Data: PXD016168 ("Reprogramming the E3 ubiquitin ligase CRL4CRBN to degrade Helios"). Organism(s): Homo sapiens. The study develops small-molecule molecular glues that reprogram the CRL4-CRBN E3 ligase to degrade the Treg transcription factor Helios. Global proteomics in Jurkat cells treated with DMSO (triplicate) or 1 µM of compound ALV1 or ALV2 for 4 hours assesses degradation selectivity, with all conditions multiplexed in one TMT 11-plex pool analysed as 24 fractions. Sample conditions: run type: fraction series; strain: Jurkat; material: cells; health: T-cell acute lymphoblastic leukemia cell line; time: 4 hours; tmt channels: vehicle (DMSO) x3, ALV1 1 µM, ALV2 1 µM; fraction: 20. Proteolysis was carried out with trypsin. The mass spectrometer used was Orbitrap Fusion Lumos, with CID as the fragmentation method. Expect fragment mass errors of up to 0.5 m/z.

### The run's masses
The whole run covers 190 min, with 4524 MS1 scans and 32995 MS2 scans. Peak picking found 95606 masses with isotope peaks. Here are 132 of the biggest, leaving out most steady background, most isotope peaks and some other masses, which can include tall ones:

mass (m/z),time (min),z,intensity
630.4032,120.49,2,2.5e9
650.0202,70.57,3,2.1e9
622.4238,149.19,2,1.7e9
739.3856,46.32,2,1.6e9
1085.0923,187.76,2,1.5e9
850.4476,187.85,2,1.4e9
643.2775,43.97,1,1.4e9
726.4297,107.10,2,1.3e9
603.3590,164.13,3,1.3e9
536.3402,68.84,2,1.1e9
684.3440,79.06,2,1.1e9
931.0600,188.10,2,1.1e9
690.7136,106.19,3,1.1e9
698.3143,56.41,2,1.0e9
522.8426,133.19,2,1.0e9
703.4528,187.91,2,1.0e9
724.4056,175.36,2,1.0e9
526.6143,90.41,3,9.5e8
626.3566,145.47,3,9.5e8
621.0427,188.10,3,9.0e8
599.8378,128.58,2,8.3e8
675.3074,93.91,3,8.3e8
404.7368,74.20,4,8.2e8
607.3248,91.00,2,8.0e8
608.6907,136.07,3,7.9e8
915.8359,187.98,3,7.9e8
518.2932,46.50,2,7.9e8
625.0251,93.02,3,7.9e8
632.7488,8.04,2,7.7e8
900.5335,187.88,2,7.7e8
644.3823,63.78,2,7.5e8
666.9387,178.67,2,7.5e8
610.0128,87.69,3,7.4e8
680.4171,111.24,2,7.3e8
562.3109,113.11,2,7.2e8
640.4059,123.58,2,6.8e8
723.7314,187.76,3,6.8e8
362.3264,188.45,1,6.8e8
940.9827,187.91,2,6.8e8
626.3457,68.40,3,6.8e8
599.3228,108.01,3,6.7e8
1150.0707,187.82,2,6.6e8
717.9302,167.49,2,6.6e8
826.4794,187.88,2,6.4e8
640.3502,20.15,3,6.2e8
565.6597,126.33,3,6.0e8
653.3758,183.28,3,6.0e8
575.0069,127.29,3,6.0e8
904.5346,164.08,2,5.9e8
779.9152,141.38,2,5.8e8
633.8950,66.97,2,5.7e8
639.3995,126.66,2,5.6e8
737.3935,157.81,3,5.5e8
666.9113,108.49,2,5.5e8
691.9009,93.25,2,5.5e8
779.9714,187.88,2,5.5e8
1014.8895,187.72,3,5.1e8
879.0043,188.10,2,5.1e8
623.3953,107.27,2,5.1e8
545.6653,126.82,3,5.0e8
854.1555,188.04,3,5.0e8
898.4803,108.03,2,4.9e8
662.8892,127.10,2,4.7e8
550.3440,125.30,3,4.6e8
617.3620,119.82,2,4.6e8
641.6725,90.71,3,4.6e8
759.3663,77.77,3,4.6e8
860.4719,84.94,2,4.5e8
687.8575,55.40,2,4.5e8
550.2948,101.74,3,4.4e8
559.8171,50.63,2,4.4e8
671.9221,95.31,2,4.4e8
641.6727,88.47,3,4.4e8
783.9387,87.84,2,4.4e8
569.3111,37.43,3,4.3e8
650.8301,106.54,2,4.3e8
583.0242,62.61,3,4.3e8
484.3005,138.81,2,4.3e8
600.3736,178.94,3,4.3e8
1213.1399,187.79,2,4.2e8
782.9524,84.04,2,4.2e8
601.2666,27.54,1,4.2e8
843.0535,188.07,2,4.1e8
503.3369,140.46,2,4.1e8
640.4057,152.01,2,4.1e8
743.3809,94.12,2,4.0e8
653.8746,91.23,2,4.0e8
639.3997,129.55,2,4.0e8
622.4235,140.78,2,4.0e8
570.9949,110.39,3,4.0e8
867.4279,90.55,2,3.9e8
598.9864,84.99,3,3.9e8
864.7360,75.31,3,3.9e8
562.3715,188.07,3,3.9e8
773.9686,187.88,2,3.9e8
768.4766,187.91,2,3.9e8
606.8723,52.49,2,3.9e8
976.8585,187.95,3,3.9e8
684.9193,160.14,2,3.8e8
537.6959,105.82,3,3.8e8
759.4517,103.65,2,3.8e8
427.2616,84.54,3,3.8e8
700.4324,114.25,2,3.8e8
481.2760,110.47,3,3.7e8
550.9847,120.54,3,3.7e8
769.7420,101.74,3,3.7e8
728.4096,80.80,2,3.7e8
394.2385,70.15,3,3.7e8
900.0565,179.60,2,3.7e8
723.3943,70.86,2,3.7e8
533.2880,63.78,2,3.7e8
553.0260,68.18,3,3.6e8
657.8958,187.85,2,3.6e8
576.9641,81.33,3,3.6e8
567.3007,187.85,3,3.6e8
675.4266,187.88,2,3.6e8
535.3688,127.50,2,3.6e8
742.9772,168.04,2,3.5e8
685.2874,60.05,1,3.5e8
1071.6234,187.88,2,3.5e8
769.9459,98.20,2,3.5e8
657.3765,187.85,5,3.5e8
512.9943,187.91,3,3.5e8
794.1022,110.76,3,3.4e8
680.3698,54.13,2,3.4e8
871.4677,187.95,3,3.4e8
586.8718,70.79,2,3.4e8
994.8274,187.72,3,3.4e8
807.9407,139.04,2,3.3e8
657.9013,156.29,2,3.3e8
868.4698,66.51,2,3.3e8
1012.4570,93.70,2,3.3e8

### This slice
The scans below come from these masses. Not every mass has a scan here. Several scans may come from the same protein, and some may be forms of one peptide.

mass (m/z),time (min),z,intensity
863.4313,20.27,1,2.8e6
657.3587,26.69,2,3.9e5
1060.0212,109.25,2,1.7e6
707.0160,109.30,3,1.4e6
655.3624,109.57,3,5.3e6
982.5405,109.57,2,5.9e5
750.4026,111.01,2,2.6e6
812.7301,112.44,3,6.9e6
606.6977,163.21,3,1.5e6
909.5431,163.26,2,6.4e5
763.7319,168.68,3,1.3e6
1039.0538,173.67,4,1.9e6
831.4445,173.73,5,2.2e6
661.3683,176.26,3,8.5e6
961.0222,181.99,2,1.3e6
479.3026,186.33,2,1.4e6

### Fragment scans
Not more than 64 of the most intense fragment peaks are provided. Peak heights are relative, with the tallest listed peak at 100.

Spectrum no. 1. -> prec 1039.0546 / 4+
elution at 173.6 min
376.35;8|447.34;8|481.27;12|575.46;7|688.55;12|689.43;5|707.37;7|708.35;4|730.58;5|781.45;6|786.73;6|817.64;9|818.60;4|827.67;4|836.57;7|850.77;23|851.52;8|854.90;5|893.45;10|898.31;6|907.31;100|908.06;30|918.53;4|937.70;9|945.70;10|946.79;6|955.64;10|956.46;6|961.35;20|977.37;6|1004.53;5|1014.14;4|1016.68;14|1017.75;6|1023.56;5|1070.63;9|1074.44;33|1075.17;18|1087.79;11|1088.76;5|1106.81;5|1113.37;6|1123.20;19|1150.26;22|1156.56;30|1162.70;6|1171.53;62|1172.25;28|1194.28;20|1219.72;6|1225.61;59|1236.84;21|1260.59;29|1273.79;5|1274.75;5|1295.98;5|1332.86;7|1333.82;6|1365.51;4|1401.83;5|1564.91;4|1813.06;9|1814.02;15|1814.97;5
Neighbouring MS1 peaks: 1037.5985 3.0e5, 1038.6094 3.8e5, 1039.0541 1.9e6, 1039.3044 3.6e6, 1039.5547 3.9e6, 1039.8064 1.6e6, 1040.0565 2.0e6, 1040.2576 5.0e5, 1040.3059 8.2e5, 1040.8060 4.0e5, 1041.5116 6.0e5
Best candidate: (+42.01)-ATEHPEPPK(+229.16)AELQLPPPPPPGHYGAWAAQELQAK(+229.16) - 99%
Source protein: Splicing factor 3B subunit 2 (SF3B2, Q13435)
Peak identities: 376.35 y1 | 447.34 y2 | 481.27 b4 | 575.46 y3 | 688.55 y4 | 707.37 b6 | 708.35 b6 isotope | 786.73 b12^2+ | 817.64 y5 | 818.60 y5 isotope | 850.77 b13^2+ | 907.31 b14^2+ | 945.70 y6 | 946.79 y6 isotope | 955.64 b15^2+ | 1016.68 y7 | 1017.75 y7 isotope | 1070.63 b28^3+ or y8-NH3 | 1074.44 y18^2+ | 1087.79 y8 | 1088.76 y8 isotope | 1171.53 y20^2+ | 1273.79 y9 | 1401.83 y11 | 1564.91 y12 | 1813.06 b14

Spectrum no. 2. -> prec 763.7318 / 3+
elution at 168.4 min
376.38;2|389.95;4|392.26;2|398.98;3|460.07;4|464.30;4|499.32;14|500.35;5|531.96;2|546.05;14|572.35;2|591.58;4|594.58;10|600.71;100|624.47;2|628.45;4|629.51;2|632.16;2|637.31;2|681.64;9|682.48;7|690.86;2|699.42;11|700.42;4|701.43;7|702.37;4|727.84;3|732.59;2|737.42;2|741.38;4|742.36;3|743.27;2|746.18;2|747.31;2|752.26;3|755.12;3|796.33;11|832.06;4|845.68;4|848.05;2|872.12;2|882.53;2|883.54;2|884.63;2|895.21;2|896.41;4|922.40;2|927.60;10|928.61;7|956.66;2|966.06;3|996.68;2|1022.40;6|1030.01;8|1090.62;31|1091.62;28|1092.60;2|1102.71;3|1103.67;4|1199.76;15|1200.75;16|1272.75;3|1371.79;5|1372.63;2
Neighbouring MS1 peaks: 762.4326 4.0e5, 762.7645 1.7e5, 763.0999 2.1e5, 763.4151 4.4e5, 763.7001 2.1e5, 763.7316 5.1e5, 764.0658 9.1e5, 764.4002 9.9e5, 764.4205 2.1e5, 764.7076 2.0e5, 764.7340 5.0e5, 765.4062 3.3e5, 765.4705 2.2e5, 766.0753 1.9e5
Best candidate: (+229.16)-DVGPTPMYPPTYLEPGIGR - 99%
Source protein: LIM domain-binding protein 1 (LDB1, Q86U70)
Peak identities: 499.32 y5 | 500.35 y5 isotope | 546.05 b8^2+ | 594.58 b9^2+ | 600.71 y11^2+ | 628.45 y6 | 681.64 y12^2+ or b5-H2O | 699.42 b5 | 700.42 b5 isotope | 741.38 y7 | 796.33 b6 or y14^2+ | 895.21 y16^2+ | 927.60 b7 | 928.61 b7 isotope | 1030.01 b17^2+ | 1090.62 b8 | 1102.71 y10 | 1199.76 y11

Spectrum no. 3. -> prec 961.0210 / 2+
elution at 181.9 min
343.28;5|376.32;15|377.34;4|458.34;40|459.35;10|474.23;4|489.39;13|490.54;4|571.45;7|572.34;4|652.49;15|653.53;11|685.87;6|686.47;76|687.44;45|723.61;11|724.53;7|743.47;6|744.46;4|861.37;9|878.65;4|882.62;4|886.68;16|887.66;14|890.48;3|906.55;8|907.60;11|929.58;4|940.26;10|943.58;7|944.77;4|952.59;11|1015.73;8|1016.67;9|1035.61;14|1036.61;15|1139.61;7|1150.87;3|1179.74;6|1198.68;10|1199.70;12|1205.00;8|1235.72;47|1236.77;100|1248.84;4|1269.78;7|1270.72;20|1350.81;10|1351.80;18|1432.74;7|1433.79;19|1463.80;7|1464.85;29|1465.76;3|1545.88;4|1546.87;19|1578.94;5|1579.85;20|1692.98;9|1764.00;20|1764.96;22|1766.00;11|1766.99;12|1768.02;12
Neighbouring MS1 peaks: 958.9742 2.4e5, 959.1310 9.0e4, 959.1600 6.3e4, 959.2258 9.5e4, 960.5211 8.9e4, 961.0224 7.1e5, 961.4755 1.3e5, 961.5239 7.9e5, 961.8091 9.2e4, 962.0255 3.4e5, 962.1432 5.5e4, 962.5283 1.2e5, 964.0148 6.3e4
Best candidate: (+229.16)-LDIDGYEYAYLK(+229.16) - 99%
Source protein: Nuclear receptor subfamily 2 group C member 2 (NR2C2, P49116)
Peak identities: 343.28 b1 | 376.32 y1 | 377.34 y1 isotope | 458.34 b2 | 459.35 b2 isotope | 489.39 y2 | 490.54 y2 isotope | 571.45 b3 | 652.49 y3 | 686.47 b4 | 687.44 b4 isotope | 723.61 y4 | 743.47 b5 | 886.68 y5 | 906.55 b6 | 1015.73 y6 | 1035.61 b7 | 1198.68 b8 | 1235.72 y8 | 1269.78 b9 | 1350.81 y9 | 1432.74 b10 | 1463.80 y10 | 1545.88 b11 | 1578.94 y11

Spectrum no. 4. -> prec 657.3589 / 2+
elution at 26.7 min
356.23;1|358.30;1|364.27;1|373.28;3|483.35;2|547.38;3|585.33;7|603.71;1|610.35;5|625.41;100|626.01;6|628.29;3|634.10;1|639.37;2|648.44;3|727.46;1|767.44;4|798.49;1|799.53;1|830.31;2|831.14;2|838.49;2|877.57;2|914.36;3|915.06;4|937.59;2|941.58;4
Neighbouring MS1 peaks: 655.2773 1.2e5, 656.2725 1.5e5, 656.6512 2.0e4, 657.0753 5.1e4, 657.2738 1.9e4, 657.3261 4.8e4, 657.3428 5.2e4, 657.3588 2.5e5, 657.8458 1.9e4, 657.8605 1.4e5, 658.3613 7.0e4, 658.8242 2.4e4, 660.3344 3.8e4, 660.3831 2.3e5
Best candidate: (+229.16)-M(+15.99)VAPPAEPTR - 90%
Source protein: LIM domain-binding protein 1 (LDB1, Q86U70) (or a close relative)
Peak identities: 373.28 y3 | 547.38 b3 | 648.44 parent-H2O^2+ | 767.44 y7 | 941.58 b7

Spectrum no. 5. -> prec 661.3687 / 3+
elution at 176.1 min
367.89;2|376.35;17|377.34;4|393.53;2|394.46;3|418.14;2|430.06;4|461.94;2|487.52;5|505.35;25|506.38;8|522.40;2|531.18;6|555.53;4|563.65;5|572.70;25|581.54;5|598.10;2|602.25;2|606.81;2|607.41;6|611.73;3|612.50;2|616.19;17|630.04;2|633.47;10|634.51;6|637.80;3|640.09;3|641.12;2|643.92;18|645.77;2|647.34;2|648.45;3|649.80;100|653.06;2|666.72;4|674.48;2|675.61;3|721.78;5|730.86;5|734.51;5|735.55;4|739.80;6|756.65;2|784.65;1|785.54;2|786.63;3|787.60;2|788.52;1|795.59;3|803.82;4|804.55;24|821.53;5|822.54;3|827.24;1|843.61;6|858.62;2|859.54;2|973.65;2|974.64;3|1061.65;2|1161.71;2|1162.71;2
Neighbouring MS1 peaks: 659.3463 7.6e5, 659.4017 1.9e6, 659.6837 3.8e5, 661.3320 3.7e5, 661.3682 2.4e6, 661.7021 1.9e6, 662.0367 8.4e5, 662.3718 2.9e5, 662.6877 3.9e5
Best candidate: (+229.16)-ILSMLADSTSTQEK(+229.16) - 99%
Source protein: Zinc finger protein 318 (ZNF318, Q5VUA4)
Peak identities: 376.35 y1 | 377.34 y1 isotope | 505.35 y2 | 506.38 y2 isotope | 572.70 b9-H2O^2+ | 616.19 b10-H2O^2+ | 633.47 y3 | 674.48 b4 | 734.51 y4 | 821.53 y5 | 858.62 b6 | 973.65 b7 | 1161.71 b9

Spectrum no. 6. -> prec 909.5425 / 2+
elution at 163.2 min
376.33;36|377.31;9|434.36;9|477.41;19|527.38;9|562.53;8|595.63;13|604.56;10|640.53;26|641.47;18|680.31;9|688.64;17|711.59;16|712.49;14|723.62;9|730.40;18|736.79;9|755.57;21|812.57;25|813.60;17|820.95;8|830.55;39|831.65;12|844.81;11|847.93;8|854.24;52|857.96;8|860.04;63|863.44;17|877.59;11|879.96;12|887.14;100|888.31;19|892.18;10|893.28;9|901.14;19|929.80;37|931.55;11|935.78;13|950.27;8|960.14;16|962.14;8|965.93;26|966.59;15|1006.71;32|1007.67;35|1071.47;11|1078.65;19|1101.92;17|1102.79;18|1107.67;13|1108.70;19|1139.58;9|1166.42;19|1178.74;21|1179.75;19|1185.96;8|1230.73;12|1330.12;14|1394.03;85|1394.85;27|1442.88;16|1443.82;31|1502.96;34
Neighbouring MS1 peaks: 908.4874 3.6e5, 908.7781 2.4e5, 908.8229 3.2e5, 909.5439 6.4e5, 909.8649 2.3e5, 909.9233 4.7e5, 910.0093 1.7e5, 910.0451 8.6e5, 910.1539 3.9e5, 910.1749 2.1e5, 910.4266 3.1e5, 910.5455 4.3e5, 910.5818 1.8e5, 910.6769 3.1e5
Best candidate: (+229.16)-SPLIATPTFVADK(+229.16) - 90%
Source protein: Nuclear receptor subfamily 2 group C member 2 (NR2C2, P49116)
Peak identities: 376.33 y1 | 377.31 y1 isotope | 527.38 b3 | 562.53 y3 | 640.53 b4 | 711.59 b5 | 812.57 b6 | 1006.71 y7 | 1107.67 y8 | 1178.74 y9 | 1179.75 y9 isotope | 1442.88 b12

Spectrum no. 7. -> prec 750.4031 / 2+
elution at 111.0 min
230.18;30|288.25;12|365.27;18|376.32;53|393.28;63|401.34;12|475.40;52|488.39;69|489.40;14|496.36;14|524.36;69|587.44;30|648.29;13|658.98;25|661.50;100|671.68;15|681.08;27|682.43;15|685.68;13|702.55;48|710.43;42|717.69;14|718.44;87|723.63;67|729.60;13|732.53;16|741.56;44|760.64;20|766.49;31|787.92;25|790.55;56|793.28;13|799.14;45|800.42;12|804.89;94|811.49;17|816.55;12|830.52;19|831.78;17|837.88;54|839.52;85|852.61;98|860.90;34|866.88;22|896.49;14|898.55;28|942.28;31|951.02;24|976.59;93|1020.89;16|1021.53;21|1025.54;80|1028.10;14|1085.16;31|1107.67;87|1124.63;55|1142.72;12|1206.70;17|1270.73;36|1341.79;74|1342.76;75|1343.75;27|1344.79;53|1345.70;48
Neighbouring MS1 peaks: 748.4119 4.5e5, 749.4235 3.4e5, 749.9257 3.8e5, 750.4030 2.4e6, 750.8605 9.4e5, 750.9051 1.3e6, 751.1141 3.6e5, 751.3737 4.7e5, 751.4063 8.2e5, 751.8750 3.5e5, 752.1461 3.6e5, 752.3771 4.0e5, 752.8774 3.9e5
Best candidate: (+229.16)-YMWEGEVK(+229.16) - 99%
Source protein: Zinc finger protein 318 (ZNF318, Q5VUA4)
Peak identities: 365.27 a1 | 376.32 y1 | 393.28 b1 | 475.40 y2 | 496.36 a2 | 524.36 b2 | 661.50 y4 | 682.43 a3 | 710.43 b3 | 741.56 parent-H2O^2+ | 790.55 y5 | 811.49 a4 | 839.52 b4 | 896.49 b5 | 976.59 y6 | 1025.54 b6 | 1107.67 y7 | 1124.63 b7

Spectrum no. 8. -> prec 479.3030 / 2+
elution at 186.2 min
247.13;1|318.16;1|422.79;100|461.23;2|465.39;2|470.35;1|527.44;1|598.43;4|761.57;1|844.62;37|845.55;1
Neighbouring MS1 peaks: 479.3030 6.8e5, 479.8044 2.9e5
Best candidate: not identified

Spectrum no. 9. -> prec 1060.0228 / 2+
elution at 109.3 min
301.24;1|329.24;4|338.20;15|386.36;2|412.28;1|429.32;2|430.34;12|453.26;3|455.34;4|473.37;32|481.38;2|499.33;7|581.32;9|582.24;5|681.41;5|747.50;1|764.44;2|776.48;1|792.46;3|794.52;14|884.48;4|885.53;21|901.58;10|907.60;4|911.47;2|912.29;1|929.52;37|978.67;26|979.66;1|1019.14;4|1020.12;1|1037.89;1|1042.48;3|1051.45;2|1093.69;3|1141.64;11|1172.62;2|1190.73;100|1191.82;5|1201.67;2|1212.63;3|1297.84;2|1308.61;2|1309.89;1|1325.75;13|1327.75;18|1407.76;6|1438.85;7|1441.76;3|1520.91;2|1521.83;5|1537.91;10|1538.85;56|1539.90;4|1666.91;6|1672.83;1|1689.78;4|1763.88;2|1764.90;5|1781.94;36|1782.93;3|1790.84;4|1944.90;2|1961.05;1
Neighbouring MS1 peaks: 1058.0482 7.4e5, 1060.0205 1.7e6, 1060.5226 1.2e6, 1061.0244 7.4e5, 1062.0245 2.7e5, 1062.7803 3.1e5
Best candidate: (+229.16)-VTC(+47.98)PNHPDAILVEDYR - 90%
Source protein: Transcription initiation factor IIB (GTF2B, Q00403)
Peak identities: 329.24 b1 | 338.20 y2 | 430.34 b2 | 453.26 y3 | 581.32 b3 | 681.41 y5 | 776.48 y6-H2O | 792.46 b5 | 794.52 y6 | 901.58 a6 | 907.60 y7 | 911.47 b6-H2O | 912.29 b6-H2O isotope | 929.52 b6 | 978.67 y8 | 979.66 y8 isotope | 1093.69 y9 | 1141.64 b8 | 1172.62 y10-H2O | 1190.73 y10 | 1191.82 y10 isotope | 1212.63 b9 | 1325.75 b10 | 1327.75 y11 | 1438.85 b11 | 1441.76 y12 | 1521.83 y13-NH3 | 1537.91 b12 | 1538.85 y13 | 1539.90 y13 isotope | 1666.91 b13 | 1672.83 y14-NH3 | 1689.78 y14 | 1764.90 b14-NH3 | 1781.94 b14 | 1782.93 b14 isotope | 1790.84 y15 | 1944.90 b15

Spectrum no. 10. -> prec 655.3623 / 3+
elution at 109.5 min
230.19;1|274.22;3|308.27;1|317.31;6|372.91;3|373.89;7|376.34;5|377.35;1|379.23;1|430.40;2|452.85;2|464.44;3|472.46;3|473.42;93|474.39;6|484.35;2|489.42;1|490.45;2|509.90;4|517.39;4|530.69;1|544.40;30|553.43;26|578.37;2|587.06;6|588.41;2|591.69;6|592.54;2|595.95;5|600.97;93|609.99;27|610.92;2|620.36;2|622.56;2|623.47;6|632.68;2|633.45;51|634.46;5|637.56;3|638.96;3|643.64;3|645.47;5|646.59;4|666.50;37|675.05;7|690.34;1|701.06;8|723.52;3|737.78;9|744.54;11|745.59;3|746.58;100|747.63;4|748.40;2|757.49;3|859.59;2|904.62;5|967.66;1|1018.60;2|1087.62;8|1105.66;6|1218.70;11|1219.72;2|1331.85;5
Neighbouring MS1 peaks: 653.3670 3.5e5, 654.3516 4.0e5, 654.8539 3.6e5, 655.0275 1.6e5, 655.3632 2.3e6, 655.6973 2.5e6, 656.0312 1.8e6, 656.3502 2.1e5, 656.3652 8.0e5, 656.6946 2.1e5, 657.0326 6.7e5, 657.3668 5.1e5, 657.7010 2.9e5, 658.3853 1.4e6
Best candidate: (+229.16)-STVQVC(+57.02)NSILC(+57.02)PK(+229.16) - 99%
Source protein: Transcription elongation factor, mitochondrial (TEFM, Q96QE5)
Peak identities: 317.31 b1 | 373.89 y4^2+ | 376.34 y1 | 377.35 y1 isotope | 430.40 y5^2+ | 452.85 b6^2+ | 473.42 y2 | 474.39 y2 isotope | 489.42 a3 | 509.90 b7^2+ | 517.39 b3 | 544.40 b8-H2O^2+ | 553.43 b8^2+ | 600.97 b9-H2O^2+ | 609.99 b9^2+ | 633.45 y3 | 634.46 y3 isotope | 645.47 b4 | 666.50 b10^2+ | 737.78 b11-H2O^2+ | 744.54 b5 | 745.59 b5 isotope | 746.58 y4 or b11^2+ | 859.59 y5 | 904.62 b6 | 1018.60 b7 | 1087.62 b8-H2O | 1105.66 b8 | 1218.70 b9 | 1219.72 b9 isotope | 1331.85 b10

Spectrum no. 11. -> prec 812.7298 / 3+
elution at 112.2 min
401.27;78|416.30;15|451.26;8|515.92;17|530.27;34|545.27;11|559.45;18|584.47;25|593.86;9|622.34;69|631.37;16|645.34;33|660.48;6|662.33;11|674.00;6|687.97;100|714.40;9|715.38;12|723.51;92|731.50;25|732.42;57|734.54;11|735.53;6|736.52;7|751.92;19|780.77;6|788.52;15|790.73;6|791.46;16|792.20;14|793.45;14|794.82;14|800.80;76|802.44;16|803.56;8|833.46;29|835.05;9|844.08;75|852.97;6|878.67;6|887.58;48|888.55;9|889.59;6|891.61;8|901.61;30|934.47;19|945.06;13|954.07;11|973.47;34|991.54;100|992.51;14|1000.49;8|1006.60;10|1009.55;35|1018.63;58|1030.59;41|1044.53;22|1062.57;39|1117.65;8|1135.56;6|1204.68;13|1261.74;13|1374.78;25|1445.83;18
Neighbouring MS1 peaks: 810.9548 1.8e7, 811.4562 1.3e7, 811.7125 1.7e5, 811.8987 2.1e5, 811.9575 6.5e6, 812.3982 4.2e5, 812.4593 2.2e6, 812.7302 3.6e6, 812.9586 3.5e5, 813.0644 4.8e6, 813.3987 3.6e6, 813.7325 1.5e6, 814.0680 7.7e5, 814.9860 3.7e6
Best candidate: (+229.16)-ADPAFGLESSGIAGTTSDEPER - 99%
Source protein: SWI/SNF complex subunit SMARCC2 (SMARCC2, Q8TAQ2)
Peak identities: 401.27 y3 | 416.30 b2 | 451.26 b7^2+ | 515.92 b8^2+ | 530.27 y4 | 559.45 b9^2+ | 584.47 b4 | 622.34 b11-H2O^2+ | 631.37 b11^2+ | 645.34 y5 | 660.48 y13^2+ | 687.97 b12^2+ | 714.40 y6-H2O or b13-H2O^2+ | 715.38 y6-NH3 | 723.51 b13^2+ | 731.50 b5 | 732.42 y6 | 751.92 b14^2+ | 788.52 b6 | 802.44 b15^2+ | 833.46 y7 | 844.08 b16-H2O^2+ | 852.97 b16^2+ | 887.58 b17-H2O^2+ | 901.61 b7 | 934.47 y8 | 945.06 b18-H2O^2+ | 973.47 y9-H2O | 991.54 y9 | 992.51 y9 isotope | 1009.55 b19-H2O^2+ | 1018.63 b19^2+ | 1030.59 b8 | 1044.53 y10-H2O | 1062.57 y10 | 1117.65 b9 | 1204.68 b10 | 1261.74 b11 | 1374.78 b12 | 1445.83 b13

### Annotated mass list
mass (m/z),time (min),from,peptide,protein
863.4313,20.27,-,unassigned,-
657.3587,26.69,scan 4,(+229.16)-M(+15.99)VAPPAEPTR,LDB1 (or a close relative)
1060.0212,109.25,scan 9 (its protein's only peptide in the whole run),(+229.16)-VTC(+47.98)PNHPDAILVEDYR,GTF2B (rests on one peptide)
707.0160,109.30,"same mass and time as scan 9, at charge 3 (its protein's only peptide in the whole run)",(+229.16)-VTC(+47.98)PNHPDAILVEDYR,GTF2B (rests on one peptide)
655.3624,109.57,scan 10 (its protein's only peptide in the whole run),(+229.16)-STVQVC(+57.02)NSILC(+57.02)PK(+229.16),TEFM (rests on one peptide)
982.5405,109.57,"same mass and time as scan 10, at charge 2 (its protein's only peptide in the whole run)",(+229.16)-STVQVC(+57.02)NSILC(+57.02)PK(+229.16),TEFM (rests on one peptide)
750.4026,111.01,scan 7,(+229.16)-YMWEGEVK(+229.16),ZNF318
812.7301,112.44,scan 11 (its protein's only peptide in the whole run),(+229.16)-ADPAFGLESSGIAGTTSDEPER,SMARCC2 (rests on one peptide)
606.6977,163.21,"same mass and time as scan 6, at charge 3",(+229.16)-SPLIATPTFVADK(+229.16),NR2C2
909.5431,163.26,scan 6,(+229.16)-SPLIATPTFVADK(+229.16),NR2C2
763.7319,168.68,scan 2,(+229.16)-DVGPTPMYPPTYLEPGIGR,LDB1
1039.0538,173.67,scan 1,(+42.01)-ATEHPEPPK(+229.16)AELQLPPPPPPGHYGAWAAQELQAK(+229.16),SF3B2
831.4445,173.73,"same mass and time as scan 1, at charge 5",(+42.01)-ATEHPEPPK(+229.16)AELQLPPPPPPGHYGAWAAQELQAK(+229.16),SF3B2
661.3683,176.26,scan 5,(+229.16)-ILSMLADSTSTQEK(+229.16),ZNF318
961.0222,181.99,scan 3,(+229.16)-LDIDGYEYAYLK(+229.16),NR2C2
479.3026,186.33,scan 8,unassigned,-

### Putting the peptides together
- Scans 2 and 4: 2 peptides of LIM domain-binding protein 1 (LDB1, Q86U70). These scans cover residues 41-59 and 281-290 of its 411 residues. 1 of the peptides could also come from a close relative.
- Scans 3 and 6: 2 peptides of Nuclear receptor subfamily 2 group C member 2 (NR2C2, P49116). These scans cover residues 219-231 and 485-496 of its 596 residues.
- Scans 5 and 7: 2 peptides of Zinc finger protein 318 (ZNF318, Q5VUA4). These scans cover residues 510-523 and 1817-1824 of its 2279 residues.